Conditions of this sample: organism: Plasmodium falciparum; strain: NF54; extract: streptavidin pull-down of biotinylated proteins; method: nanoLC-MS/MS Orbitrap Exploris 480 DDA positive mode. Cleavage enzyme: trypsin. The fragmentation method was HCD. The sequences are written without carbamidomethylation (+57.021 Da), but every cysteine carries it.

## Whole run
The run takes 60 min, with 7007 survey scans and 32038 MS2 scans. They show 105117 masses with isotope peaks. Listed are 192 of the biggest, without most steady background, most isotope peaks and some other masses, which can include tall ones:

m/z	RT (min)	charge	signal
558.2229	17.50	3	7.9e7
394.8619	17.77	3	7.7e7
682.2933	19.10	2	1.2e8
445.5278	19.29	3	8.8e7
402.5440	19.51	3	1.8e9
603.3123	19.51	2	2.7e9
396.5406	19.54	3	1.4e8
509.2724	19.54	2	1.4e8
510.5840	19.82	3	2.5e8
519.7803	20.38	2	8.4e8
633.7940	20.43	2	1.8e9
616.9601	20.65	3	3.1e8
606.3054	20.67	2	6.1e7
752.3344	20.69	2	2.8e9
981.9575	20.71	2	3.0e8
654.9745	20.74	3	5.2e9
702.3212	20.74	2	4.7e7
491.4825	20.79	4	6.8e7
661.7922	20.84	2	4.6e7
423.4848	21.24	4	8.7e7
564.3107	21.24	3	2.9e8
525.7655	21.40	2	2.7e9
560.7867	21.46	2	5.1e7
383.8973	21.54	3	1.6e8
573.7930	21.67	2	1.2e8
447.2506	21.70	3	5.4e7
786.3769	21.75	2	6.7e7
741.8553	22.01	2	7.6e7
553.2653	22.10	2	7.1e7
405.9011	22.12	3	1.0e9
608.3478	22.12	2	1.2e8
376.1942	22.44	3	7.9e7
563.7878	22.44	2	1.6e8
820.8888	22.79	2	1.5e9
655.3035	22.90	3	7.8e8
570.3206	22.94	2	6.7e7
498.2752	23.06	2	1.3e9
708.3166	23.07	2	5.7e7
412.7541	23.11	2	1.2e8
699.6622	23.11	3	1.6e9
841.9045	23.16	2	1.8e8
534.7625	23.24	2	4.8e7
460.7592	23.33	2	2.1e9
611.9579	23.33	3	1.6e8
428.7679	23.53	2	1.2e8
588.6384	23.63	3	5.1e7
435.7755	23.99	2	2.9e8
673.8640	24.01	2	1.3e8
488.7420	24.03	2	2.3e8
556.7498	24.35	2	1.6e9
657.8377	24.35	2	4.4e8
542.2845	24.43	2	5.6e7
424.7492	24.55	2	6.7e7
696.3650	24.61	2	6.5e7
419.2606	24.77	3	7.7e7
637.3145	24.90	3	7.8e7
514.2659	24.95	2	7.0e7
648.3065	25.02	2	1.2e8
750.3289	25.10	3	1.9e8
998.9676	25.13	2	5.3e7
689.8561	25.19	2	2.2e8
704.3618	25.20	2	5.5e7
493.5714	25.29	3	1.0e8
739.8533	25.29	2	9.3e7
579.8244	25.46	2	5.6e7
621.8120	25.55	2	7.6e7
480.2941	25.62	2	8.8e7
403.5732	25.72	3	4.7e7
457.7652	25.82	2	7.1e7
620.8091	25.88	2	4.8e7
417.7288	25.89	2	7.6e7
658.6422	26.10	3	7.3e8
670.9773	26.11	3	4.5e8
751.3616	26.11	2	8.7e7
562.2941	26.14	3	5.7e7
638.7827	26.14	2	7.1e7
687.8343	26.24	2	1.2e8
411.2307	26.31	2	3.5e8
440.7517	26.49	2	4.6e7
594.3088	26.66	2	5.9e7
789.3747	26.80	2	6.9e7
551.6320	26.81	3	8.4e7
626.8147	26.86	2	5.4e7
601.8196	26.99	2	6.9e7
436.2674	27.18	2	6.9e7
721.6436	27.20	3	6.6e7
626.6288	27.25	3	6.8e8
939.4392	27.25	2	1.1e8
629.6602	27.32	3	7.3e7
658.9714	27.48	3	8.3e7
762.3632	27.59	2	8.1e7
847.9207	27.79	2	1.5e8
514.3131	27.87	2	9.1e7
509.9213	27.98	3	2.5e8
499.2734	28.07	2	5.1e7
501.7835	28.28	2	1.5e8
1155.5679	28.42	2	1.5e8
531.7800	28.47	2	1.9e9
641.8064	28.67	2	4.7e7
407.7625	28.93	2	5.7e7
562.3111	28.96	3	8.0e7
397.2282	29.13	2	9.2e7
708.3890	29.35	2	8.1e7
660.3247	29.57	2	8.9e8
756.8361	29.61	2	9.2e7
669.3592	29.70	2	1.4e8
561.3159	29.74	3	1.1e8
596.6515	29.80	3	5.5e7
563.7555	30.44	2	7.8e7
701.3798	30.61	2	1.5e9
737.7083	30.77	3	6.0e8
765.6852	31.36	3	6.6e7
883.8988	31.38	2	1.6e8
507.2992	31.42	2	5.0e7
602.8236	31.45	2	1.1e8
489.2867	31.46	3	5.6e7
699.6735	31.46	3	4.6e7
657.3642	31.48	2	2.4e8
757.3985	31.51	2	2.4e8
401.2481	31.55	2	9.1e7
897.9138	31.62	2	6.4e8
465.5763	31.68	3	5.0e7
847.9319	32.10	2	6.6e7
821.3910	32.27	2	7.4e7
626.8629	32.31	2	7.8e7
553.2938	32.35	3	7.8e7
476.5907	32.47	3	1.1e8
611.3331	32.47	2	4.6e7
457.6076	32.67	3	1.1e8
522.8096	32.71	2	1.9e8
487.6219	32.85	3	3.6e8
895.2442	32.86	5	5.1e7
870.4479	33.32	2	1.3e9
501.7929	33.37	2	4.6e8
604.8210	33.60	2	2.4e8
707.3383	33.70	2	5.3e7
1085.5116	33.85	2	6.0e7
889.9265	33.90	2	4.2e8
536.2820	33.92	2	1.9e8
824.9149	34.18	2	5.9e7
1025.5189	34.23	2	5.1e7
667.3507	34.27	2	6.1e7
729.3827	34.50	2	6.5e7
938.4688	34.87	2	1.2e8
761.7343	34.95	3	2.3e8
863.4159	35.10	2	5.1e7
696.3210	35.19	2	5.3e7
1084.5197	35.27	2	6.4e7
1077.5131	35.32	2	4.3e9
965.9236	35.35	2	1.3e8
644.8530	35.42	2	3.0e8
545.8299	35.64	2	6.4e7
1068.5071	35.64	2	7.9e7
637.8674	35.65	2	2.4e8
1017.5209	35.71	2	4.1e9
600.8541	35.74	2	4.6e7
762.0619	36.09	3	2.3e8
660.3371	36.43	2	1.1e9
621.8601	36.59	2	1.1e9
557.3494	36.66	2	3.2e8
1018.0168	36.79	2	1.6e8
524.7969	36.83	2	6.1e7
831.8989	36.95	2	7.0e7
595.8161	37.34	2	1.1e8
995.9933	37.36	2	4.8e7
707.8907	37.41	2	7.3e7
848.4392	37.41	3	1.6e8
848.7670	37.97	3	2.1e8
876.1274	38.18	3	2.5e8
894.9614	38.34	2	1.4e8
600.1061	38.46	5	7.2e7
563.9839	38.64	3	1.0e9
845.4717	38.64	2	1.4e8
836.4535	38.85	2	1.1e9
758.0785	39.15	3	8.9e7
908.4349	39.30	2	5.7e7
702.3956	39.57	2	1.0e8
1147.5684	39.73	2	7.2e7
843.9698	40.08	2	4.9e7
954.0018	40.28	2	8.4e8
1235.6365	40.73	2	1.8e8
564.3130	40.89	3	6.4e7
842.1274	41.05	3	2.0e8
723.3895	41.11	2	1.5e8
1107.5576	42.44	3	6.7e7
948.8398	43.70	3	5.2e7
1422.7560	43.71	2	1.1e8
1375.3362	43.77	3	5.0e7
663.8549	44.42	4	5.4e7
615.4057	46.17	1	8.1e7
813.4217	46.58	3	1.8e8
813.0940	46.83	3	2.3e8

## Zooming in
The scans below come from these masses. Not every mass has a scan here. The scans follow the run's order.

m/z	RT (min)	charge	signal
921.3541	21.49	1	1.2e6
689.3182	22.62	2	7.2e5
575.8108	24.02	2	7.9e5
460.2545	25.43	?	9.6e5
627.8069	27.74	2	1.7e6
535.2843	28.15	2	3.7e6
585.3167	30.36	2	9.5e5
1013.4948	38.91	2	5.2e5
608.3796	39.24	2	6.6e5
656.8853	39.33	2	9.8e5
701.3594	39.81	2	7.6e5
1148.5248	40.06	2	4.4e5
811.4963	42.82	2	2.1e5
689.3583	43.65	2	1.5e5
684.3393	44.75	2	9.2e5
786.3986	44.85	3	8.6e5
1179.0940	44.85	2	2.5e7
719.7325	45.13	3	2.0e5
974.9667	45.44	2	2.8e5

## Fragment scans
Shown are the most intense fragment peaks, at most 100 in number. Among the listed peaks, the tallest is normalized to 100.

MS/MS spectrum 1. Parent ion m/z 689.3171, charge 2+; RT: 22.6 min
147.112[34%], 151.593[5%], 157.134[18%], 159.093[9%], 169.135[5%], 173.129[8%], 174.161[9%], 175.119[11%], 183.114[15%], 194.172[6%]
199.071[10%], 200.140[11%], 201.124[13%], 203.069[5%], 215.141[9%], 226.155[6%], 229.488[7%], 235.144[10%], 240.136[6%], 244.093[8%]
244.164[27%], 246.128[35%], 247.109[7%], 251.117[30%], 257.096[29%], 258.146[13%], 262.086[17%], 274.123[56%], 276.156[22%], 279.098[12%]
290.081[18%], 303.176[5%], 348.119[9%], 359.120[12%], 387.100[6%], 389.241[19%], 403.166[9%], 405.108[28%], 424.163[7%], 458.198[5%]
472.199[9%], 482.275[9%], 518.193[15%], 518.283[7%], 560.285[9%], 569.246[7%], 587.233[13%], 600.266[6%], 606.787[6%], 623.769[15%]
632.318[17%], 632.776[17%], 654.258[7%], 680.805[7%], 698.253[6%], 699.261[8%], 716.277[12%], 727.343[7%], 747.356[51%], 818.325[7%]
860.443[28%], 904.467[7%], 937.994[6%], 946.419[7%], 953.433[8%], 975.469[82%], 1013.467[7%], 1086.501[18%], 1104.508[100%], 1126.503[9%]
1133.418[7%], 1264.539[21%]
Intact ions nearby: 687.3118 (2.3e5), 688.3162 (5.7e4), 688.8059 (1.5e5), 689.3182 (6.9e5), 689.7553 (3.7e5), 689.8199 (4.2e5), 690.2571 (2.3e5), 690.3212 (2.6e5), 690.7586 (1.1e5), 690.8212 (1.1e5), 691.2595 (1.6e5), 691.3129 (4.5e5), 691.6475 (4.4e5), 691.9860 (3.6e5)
Assignments:
* 147.112 = y1
* 276.156 = y2
* 389.241 = y3
* 518.283 = y4
* 747.356 = y6
* 860.443 = y7
* 975.469 = y8
* 1104.508 = y9
* 1264.539 = y10
* 632.776 = y10^2
* 274.123 = b2
* 403.166 = b3
* 518.193 = b4
* 258.146 = y2-H2O
* 1086.501 = y9-H2O
* 623.769 = y10-H2O^2
* 246.128 = a2
* 680.805 = p-NH3^2
* 244.093 = int. NE
* 262.086 = int. CE-CO
* 290.081 = int. CE
* 359.120 = int. DNE
* 387.100 = int. CED-H2O
* 405.108 = int. CED
Top candidate: LCEDIDNEIEK (99%)

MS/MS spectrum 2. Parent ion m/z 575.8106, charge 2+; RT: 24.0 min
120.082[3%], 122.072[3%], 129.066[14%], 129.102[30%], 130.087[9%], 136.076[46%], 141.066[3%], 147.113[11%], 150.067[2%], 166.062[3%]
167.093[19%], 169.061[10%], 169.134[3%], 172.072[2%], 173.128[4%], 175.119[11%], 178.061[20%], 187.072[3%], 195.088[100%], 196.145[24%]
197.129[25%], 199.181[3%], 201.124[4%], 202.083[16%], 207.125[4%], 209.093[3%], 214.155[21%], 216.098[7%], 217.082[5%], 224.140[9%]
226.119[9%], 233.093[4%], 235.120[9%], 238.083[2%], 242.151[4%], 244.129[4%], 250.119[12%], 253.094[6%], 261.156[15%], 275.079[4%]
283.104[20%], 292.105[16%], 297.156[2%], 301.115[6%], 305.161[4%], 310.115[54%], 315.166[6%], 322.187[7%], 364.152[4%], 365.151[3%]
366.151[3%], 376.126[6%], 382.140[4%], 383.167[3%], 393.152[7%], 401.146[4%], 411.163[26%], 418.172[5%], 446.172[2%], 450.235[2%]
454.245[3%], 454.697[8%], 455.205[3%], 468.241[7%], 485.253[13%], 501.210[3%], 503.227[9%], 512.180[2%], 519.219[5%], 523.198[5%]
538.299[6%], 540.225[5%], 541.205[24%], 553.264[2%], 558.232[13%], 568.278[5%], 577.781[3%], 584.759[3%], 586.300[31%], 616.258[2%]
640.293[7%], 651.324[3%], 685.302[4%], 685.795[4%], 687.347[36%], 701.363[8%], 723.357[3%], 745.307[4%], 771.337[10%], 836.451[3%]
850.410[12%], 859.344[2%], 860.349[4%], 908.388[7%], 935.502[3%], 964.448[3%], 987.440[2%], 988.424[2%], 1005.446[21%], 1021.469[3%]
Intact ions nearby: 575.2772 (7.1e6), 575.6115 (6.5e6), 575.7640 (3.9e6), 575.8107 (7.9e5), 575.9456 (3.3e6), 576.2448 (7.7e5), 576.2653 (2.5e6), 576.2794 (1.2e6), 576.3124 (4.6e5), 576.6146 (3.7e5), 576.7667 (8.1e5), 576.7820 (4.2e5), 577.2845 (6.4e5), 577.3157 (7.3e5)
Assignments:
* 147.113 = y1
* 305.161 = y5^2
* 723.357 = y6
* 836.451 = y7
* 935.502 = y8
* 216.098 = b2
* 315.166 = b3
* 129.102 = y1-H2O
* 130.087 = y1-NH3
* 297.156 = b3-H2O
* 136.076 = immonium Y
Top candidate: TNVLNAEVYK (65%)
Probable second peptide in the scan: EGNYTTYFR (2+), giving y1 175.119, b2 187.072, b3 301.115, y2 322.187, y3 485.253, y4 586.300, y5 687.347, y6 850.410, y7 964.448, y8 1021.469

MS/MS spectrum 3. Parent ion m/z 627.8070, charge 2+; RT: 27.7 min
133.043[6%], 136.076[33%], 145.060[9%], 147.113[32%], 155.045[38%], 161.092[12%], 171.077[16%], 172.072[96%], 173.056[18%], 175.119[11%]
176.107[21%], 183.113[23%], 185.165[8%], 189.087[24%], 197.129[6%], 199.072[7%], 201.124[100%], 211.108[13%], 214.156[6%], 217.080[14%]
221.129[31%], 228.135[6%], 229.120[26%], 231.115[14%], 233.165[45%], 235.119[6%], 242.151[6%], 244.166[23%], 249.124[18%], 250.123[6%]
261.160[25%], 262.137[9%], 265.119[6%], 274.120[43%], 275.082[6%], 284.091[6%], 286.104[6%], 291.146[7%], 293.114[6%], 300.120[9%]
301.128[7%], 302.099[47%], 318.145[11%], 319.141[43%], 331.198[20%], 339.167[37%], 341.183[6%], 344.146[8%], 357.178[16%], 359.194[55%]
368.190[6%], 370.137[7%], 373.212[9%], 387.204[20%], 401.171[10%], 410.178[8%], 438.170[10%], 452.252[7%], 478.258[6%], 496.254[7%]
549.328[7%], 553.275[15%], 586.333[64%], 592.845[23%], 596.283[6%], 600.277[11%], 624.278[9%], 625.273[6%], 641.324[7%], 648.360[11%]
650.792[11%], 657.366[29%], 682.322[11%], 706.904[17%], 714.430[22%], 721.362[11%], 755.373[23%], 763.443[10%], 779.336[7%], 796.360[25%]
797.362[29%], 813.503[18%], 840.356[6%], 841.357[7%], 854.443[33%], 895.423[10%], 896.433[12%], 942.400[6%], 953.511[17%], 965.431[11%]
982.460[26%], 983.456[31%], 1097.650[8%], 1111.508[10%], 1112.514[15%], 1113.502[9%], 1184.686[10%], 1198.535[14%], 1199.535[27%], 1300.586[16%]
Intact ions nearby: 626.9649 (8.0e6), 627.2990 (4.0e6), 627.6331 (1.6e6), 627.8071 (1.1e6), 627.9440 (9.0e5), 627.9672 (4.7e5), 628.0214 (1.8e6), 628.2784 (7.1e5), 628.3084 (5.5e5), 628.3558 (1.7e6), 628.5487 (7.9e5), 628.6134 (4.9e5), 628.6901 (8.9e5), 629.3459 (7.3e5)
Assignments:
* 147.113 = y1
* 244.166 = y2
* 331.198 = y3
* 641.324 = y5
* 755.373 = y6
* 854.443 = y7
* 953.511 = y8
* 173.056 = b2
* 302.099 = b3
* 401.171 = b4
* 155.045 = b2-H2O
* 284.091 = b3-H2O
* 145.060 = a2
* 136.076 = immonium Y
Top candidate: N(deam)GEVVNYFSPK (95%)

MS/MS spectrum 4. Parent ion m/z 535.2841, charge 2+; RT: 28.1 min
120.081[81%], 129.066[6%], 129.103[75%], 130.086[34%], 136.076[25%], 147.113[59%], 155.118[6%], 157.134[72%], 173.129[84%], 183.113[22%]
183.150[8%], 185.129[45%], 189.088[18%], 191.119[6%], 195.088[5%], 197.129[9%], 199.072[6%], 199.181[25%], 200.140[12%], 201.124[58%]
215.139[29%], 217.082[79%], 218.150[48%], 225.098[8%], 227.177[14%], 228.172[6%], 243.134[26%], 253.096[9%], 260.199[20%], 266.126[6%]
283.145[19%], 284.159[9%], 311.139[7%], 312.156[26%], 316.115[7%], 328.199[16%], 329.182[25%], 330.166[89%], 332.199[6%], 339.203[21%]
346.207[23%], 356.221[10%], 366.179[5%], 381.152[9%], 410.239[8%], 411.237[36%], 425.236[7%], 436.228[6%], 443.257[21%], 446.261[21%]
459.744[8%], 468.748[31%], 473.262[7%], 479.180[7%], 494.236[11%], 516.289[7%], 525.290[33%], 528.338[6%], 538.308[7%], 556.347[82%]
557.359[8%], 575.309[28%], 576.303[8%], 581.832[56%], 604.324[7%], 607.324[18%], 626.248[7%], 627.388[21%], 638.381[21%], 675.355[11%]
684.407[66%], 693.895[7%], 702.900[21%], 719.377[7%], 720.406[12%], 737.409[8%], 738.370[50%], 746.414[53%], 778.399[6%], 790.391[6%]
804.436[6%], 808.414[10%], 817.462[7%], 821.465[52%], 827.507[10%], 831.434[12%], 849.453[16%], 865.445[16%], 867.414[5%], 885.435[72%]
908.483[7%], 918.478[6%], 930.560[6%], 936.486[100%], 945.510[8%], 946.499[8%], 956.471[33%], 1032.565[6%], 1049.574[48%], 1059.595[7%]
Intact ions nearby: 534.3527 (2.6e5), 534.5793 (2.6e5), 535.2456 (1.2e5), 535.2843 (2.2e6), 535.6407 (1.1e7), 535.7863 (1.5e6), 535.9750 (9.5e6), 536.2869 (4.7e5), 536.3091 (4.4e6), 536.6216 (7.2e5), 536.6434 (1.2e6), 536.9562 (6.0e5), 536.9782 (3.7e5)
Assignments:
* 147.113 = y1
* 260.199 = y2
* 446.261 = y4
* 575.309 = y5
* 738.370 = y6
* 885.435 = y7
* 956.471 = y8
* 185.129 = b2
* 332.199 = b3
* 129.103 = y1-H2O
* 130.086 = y1-NH3
* 867.414 = y7-H2O
* 157.134 = a2
* 316.115 = int. EGE
* 479.180 = int. YEGE
* 120.081 = immonium F
* 136.076 = immonium Y
Top candidate: LAFYEGEIK (99%)
Probable second peptide in the scan: ISEILLDHGAPIQAK (3+), giving b2 201.124, y2 218.150, b3 330.166, y3 346.207, y5 556.347, y6 627.388, y7 684.407, y8 821.465, y10 1049.574

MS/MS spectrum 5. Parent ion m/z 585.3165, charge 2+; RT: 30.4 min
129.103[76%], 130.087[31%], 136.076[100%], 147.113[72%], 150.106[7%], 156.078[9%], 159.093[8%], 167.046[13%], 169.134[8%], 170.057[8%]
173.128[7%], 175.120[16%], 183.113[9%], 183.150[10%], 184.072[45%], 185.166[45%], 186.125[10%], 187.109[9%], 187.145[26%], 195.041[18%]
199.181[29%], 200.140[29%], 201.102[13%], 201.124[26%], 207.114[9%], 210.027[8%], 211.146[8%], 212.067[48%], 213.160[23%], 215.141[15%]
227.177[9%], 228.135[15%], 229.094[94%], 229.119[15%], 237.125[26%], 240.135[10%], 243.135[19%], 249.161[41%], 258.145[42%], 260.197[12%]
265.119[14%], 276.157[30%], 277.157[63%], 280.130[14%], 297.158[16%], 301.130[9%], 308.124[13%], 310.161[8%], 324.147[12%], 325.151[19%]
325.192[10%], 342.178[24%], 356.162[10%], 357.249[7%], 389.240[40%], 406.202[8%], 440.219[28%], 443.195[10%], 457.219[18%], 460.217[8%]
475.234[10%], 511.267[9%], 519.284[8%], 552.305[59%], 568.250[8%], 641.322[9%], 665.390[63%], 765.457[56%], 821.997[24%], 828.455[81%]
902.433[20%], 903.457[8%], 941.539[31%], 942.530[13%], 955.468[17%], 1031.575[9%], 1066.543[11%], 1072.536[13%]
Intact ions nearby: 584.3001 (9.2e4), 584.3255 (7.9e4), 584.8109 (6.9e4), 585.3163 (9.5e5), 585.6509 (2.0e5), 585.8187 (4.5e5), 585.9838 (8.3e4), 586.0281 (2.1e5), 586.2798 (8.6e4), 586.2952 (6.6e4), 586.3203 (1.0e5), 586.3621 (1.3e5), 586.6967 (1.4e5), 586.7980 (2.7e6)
Assignments:
* 147.113 = y1
* 276.157 = y2
* 389.240 = y3
* 552.305 = y4
* 665.390 = y5
* 828.455 = y6
* 941.539 = y7
* 229.094 = b2
* 342.178 = b3
* 129.103 = y1-H2O
* 130.087 = y1-NH3
* 258.145 = y2-H2O
* 519.284 = y8-H2O^2
* 212.067 = b2-NH3
* 325.151 = b3-NH3
* 201.102 = a2
* 200.140 = int. NL-CO
* 215.141 = int. LE-CO
* 228.135 = int. NL
* 243.135 = int. LE
* 249.161 = int. LY-CO
* 277.157 = int. LY
* 406.202 = int. YLE
* 440.219 = int. YLY
* 136.076 = immonium Y
Top candidate: NNLYLYLEK (99%)

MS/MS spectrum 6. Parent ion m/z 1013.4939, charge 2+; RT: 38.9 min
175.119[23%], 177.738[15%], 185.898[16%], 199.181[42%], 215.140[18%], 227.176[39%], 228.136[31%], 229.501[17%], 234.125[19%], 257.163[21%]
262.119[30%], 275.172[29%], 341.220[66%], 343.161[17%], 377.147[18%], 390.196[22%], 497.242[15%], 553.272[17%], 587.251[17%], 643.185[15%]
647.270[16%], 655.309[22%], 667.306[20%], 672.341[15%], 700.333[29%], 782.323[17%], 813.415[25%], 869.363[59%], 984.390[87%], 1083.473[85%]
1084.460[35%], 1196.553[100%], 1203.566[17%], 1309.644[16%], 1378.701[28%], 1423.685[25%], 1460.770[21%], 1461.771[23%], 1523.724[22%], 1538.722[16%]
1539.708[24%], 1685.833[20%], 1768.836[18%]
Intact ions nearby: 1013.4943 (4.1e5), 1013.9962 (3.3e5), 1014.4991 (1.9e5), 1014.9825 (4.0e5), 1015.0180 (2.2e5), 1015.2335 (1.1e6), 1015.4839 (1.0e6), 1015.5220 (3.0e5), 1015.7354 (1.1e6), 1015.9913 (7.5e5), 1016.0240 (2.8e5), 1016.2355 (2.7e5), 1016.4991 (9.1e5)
Assignments:
* 275.172 = y2
* 390.196 = y3
* 553.272 = y4
* 667.306 = y5
* 782.323 = y6
* 869.363 = y7
* 984.390 = y8
* 1083.473 = y9
* 1196.553 = y10
* 1309.644 = y11
* 655.309 = y11^2
* 1423.685 = y12
* 1538.722 = y13
* 227.176 = b2
* 341.220 = b3
* 257.163 = y2-H2O
* 700.333 = b6-NH3
* 813.415 = b7-NH3
* 199.181 = a2
* 228.136 = int. LN
* 234.125 = int. NF-CO
* 262.119 = int. NF
* 343.161 = int. DNL
* 377.147 = int. NFD
Top candidate: LLNFDNLLVDSDNYDQK (99%)

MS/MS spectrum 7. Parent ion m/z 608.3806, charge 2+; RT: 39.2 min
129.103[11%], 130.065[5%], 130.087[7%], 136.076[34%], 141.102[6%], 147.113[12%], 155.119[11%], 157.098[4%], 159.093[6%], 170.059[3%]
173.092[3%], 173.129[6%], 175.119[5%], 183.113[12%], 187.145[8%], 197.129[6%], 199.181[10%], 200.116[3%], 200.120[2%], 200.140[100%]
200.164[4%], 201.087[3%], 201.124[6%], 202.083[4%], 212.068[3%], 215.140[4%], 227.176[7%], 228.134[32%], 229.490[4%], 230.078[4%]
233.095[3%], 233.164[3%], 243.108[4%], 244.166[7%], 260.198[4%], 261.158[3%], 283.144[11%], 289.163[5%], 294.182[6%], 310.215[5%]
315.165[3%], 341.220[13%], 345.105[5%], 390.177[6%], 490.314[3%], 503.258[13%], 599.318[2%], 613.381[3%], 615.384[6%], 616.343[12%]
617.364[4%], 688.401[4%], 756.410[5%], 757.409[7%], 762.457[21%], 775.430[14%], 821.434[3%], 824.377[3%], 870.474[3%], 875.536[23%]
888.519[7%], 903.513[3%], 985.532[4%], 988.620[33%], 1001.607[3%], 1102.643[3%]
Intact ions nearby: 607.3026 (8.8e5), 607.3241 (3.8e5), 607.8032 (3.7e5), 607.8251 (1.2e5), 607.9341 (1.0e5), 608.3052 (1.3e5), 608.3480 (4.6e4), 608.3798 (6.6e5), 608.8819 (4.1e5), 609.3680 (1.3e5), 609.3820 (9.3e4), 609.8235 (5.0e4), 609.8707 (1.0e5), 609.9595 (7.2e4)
Assignments:
* 147.113 = y1
* 260.198 = y2
* 615.384 = y5
* 762.457 = y6
* 875.536 = y7
* 988.620 = y8
* 228.134 = b2
* 341.220 = b3
* 129.103 = y1-H2O
* 130.087 = y1-NH3
* 200.140 = a2
* 199.181 = int. II-CO
* 227.176 = int. II
* 233.164 = int. IF-CO
* 243.108 = int. NQ
* 261.158 = int. IF
* 390.177 = int. FNQ
Top candidate: NIIIFNQILK (99%)
Probable second peptide in the scan: ITLLSALVETR (2+), giving y1 175.119, b2 215.140, y5 617.364, y6 688.401, y7 775.430, y8 888.519, y9 1001.607, y10 1102.643

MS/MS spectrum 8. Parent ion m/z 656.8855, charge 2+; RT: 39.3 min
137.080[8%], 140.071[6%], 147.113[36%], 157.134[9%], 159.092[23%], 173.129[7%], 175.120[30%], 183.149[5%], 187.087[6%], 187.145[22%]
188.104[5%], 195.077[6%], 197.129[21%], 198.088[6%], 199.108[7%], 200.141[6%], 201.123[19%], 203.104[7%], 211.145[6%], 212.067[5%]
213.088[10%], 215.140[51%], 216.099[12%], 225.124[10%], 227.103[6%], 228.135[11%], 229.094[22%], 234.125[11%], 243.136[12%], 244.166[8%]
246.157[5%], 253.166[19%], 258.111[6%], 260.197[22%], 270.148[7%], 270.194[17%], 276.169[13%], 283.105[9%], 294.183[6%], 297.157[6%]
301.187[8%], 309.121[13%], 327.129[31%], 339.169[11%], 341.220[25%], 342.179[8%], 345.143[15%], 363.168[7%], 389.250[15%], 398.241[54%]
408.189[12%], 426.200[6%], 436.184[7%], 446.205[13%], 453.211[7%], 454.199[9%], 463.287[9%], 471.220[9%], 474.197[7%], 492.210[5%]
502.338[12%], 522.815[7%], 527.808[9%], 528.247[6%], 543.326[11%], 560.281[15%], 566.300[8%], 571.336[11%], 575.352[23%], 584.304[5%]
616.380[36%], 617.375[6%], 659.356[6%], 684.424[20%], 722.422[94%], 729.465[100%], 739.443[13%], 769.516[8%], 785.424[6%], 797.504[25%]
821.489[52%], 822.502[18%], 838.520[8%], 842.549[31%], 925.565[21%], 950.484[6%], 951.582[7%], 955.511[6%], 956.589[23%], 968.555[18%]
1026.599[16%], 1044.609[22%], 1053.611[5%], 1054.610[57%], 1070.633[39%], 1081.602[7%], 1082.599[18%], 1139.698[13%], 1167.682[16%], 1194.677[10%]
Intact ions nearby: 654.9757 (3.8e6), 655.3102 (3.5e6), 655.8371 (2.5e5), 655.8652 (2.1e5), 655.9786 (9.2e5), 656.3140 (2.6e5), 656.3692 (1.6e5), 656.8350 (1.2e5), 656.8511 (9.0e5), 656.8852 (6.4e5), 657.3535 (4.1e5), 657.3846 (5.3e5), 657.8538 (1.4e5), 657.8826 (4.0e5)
Assignments:
* 175.120 = y1
* 276.169 = y2
* 389.250 = y3
* 502.338 = y4
* 616.380 = y5
* 729.465 = y6
* 842.549 = y7
* 956.589 = y8
* 1070.633 = y9
* 243.136 = b2
* 471.220 = b4
* 584.304 = b5
* 1053.611 = y9-NH3
* 225.124 = b2-H2O
* 339.169 = b3-H2O
* 453.211 = b4-H2O
* 454.199 = b4-NH3
* 566.300 = b5-H2O
* 215.140 = a2
* 341.220 = int. NIL
* 342.179 = int. INN
Top candidate: EINNILNIITR (99%)
Probable second peptide in the scan: ETNFVFSSLLR (2+), giving b3 345.143, b4 492.210, y5 575.352, y6 722.422, y7 821.489, y8 968.555, y9 1082.599

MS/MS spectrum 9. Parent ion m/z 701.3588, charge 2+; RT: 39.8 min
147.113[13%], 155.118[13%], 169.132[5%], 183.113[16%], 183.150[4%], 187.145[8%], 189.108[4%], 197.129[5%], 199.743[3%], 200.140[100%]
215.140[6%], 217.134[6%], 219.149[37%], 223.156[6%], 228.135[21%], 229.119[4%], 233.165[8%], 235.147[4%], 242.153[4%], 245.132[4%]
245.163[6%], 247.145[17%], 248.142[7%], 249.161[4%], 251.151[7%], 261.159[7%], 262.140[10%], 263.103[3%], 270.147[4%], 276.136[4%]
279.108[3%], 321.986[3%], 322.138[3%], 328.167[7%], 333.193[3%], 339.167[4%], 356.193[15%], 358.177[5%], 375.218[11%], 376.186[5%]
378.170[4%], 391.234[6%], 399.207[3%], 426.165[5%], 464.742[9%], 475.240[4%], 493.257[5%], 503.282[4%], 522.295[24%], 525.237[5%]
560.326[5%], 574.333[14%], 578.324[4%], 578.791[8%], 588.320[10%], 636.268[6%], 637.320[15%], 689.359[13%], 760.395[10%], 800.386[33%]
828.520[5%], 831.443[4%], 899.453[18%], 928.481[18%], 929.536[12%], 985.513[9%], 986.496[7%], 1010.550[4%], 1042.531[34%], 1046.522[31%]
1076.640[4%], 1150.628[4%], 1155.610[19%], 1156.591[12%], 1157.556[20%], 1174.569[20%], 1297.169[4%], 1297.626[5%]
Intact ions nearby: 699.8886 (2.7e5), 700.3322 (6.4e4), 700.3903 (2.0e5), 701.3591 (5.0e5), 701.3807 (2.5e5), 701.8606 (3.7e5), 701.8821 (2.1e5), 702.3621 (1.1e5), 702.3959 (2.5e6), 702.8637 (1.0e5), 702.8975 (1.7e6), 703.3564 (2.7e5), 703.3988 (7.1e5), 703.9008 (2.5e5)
Assignments:
* 147.113 = y1
* 262.140 = y2
* 522.295 = y4
* 637.320 = y5
* 800.386 = y6
* 899.453 = y7
* 1046.522 = y8
* 1174.569 = y9
* 228.135 = b2
* 356.193 = b3
* 1157.556 = y9-NH3
* 578.791 = y9-H2O^2
* 339.167 = b3-NH3
* 200.140 = a2
* 219.149 = int. FV-CO
* 229.119 = int. LD
* 233.165 = int. FL-CO
* 242.153 = int. IQ
* 247.145 = int. FV
* 248.142 = int. QF-CO
* 261.159 = int. FL
* 263.103 = int. DF
* 276.136 = int. QF
* 376.186 = int. DFL
* 426.165 = int. YDF
* 525.237 = int. FVYD
Top candidate: NIQFVYDFLDK (99%)

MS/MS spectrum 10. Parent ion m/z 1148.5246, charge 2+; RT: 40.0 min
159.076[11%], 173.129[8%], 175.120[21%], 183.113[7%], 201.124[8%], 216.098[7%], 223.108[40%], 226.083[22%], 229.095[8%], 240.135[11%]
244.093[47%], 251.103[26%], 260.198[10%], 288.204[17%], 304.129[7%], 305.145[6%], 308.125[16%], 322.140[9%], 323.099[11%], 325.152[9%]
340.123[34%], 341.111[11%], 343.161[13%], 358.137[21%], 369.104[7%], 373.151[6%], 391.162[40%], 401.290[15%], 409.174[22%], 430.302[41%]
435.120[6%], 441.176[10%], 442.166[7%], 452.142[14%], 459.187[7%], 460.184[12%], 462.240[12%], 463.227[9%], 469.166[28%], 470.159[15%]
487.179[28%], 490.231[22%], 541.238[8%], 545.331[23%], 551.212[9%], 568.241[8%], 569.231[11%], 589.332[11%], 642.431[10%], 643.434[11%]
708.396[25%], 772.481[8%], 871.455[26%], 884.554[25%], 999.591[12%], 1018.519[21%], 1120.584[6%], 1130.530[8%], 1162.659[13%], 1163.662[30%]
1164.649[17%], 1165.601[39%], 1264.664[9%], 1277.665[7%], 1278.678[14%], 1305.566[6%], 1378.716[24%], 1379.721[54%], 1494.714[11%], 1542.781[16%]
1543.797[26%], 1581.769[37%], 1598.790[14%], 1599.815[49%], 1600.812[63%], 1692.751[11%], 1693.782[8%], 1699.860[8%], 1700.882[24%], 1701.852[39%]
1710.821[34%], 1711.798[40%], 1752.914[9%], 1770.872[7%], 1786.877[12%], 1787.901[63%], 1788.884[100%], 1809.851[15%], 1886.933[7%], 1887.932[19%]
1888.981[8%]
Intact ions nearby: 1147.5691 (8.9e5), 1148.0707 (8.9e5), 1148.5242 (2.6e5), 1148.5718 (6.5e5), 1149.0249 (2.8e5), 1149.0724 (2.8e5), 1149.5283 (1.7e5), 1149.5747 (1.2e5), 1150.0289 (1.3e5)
Assignments:
* 260.198 = y2
* 430.302 = y4
* 545.331 = y5
* 708.396 = y6
* 871.455 = y7
* 1018.519 = y8
* 1165.601 = y9
* 1264.664 = y10
* 1494.714 = y12
* 1581.769 = y13
* 1710.821 = y14
* 1809.851 = y15
* 244.093 = b2
* 358.137 = b3
* 487.179 = b4
* 1693.782 = y14-NH3
* 226.083 = b2-H2O
* 340.123 = b3-H2O
* 341.111 = b3-NH3
* 469.166 = b4-H2O
* 470.159 = b4-NH3
* 568.241 = b5-H2O
* 569.231 = b5-NH3
* 216.098 = a2
* 459.187 = a4
* 325.152 = int. NEV-H2O
* 343.161 = int. NEV
Top candidate: ENNEVESDDVFFYYDGLIK (99%)

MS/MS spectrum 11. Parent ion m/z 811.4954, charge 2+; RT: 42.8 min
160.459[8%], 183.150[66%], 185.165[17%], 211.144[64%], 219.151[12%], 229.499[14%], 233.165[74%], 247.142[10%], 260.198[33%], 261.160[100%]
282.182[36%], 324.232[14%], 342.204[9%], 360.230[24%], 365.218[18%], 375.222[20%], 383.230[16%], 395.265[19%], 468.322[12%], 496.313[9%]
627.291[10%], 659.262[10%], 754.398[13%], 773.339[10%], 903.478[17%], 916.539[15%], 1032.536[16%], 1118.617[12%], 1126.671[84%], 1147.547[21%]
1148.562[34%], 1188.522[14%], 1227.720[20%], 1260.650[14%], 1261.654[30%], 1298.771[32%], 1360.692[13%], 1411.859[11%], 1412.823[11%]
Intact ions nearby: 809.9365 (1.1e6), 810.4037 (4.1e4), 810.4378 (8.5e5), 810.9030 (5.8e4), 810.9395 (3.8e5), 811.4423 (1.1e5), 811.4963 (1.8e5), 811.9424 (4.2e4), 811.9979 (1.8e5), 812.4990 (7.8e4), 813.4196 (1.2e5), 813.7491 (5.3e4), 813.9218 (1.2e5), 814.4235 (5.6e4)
Assignments:
* 260.198 = y2
* 916.539 = y8
* 1126.671 = y10
* 1227.720 = y11
* 1298.771 = y12
* 1411.859 = y13
* 211.144 = b2
* 324.232 = b3
* 395.265 = b4
* 496.313 = b5
* 1118.617 = b11-H2O
* 183.150 = a2
* 468.322 = a5
* 282.182 = int. PIA
* 342.204 = int. ILD
* 383.230 = int. PIAT
Top candidate: IPIATPILDDSIILK (90%)

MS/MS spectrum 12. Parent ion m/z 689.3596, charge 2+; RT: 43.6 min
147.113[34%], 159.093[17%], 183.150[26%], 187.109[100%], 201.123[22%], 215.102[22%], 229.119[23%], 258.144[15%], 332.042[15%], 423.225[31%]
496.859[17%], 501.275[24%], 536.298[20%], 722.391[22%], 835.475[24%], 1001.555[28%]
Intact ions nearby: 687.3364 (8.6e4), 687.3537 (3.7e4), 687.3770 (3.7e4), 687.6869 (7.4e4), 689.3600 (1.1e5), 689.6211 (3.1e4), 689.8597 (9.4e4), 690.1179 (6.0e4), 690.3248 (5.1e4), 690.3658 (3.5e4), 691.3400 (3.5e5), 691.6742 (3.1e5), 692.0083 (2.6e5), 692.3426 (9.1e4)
Assignments:
* 147.113 = y1
* 423.225 = y3
* 722.391 = y5
* 835.475 = y6
* 215.102 = b2
* 258.144 = y2-H2O
* 187.109 = a2
* 159.093 = immonium W
Top candidate: DVDNVLWLFEK (99%)

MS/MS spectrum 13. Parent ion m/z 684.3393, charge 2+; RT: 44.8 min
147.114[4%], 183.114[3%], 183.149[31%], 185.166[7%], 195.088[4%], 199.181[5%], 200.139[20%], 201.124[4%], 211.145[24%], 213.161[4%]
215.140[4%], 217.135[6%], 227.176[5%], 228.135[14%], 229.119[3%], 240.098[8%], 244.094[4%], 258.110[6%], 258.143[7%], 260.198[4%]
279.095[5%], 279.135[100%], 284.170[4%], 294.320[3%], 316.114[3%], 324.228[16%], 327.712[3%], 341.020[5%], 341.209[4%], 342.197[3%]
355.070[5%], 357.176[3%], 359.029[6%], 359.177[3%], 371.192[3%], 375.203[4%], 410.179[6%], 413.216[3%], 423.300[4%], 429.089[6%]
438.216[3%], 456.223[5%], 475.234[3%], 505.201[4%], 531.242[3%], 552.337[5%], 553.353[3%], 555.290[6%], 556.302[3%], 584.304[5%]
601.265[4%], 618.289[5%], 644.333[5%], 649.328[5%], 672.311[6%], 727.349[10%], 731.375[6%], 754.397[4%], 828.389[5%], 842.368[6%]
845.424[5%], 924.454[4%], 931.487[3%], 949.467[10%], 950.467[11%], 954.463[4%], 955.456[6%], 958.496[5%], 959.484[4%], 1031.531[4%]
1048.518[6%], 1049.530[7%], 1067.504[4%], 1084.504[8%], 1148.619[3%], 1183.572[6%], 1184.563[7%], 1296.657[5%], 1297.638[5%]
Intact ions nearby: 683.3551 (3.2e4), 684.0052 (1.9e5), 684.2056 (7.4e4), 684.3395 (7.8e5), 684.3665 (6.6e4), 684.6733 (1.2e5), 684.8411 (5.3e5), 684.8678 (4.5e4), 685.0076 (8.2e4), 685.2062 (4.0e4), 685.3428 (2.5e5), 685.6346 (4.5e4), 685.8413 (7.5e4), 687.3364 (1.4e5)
Assignments:
* 279.135 = y2
* 410.179 = y3
* 228.135 = b2
* 584.304 = b5
* 731.375 = b6
* 845.424 = b7
* 958.496 = b8
* 828.389 = b7-NH3
* 200.139 = a2
* 357.176 = int. LNE
* 359.177 = int. NIM
* 375.203 = int. FNI
Top candidate: NILNEFNIMPY (99%)

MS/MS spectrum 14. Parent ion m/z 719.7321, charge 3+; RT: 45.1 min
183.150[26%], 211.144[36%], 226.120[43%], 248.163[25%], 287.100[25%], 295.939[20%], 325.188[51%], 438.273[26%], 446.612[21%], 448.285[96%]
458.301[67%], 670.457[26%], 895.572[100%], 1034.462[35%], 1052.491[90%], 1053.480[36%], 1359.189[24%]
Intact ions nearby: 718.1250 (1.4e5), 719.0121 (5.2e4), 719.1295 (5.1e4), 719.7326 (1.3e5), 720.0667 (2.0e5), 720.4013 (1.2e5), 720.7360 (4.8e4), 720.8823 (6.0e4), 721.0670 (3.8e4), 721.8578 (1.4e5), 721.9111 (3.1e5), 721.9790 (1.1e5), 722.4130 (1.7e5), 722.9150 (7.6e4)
Assignments:
* 248.163 = y2
* 458.301 = y4
* 670.457 = y6
* 895.572 = y8
* 448.285 = y8^2
* 1052.491 = b8
* 183.150 = int. LP-CO
* 211.144 = int. LP
* 226.120 = int. PQ
* 325.188 = int. PQV
* 438.273 = int. IPQV
Top candidate: ENYFHTFLPIPQVLPLTK (90%)

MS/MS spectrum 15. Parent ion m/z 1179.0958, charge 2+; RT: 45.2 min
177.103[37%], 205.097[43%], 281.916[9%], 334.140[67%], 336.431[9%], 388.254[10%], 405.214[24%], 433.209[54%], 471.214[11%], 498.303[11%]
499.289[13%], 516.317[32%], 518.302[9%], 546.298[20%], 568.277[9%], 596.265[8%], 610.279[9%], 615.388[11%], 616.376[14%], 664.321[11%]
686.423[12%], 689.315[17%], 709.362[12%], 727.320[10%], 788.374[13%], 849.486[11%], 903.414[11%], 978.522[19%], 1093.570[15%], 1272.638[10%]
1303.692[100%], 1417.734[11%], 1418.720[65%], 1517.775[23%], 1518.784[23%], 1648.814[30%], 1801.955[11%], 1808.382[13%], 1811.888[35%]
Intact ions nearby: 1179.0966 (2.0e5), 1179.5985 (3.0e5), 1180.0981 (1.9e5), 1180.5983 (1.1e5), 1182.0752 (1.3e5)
Assignments:
* 388.254 = y3
* 516.317 = y4
* 615.388 = y5
* 686.423 = y6
* 849.486 = y7
* 978.522 = y8
* 1093.570 = y9
* 1303.692 = y11
* 1418.720 = y12
* 1517.775 = y13
* 1648.814 = y14
* 1811.888 = y15
* 205.097 = b2
* 334.140 = b3
* 433.209 = b4
* 546.298 = b5
* 709.362 = b6
* 498.303 = y4-H2O
* 499.289 = y4-NH3
* 177.103 = a2
* 405.214 = a4
* 518.302 = a5
* 689.315 = int. PIDEYA
* 1518.784 = y13 iso1
Top candidate: GFEVIYMVDPIDEYAVQQLK (99%)

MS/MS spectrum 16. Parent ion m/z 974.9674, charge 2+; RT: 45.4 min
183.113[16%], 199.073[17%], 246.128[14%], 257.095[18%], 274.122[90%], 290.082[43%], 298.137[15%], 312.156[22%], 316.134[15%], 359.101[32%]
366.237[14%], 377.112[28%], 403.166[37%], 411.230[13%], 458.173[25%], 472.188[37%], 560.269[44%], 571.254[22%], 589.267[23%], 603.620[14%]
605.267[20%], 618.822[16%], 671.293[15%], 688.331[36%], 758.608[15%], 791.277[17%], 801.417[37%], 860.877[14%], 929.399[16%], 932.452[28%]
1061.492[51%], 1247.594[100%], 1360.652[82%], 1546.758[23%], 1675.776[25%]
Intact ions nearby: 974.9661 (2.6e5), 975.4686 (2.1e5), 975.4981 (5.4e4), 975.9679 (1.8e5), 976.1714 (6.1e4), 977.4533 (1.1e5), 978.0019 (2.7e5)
Assignments:
* 560.269 = y4
* 688.331 = y5
* 801.417 = y6
* 932.452 = y7
* 1061.492 = y8
* 1247.594 = y9
* 1360.652 = y10
* 1546.758 = y12
* 1675.776 = y13
* 274.122 = b2
* 403.166 = b3
* 589.267 = b5
* 671.293 = y5-NH3
* 472.188 = b4-H2O
* 571.254 = b5-H2O
* 246.128 = a2
* 290.082 = int. CE
* 359.101 = int. CES-H2O
* 377.112 = int. CES
Top candidate: LCESVIWEMLQSYYK (99%)

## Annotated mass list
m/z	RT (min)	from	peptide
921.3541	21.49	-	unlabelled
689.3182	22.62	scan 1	LCEDIDNEIEK
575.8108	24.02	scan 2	TNVLNAEVYK (uncertain)
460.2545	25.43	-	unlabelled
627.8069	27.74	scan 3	N(deam)GEVVNYFSPK
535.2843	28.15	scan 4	LAFYEGEIK
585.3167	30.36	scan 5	NNLYLYLEK
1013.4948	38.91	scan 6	LLNFDNLLVDSDNYDQK
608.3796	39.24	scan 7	NIIIFNQILK
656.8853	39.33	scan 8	EINNILNIITR
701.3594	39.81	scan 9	NIQFVYDFLDK
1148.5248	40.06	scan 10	ENNEVESDDVFFYYDGLIK
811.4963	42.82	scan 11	IPIATPILDDSIILK
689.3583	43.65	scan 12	DVDNVLWLFEK
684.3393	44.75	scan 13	NILNEFNIMPY
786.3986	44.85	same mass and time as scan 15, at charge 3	GFEVIYMVDPIDEYAVQQLK
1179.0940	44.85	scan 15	GFEVIYMVDPIDEYAVQQLK
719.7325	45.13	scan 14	ENYFHTFLPIPQVLPLTK
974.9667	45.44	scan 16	LCESVIWEMLQSYYK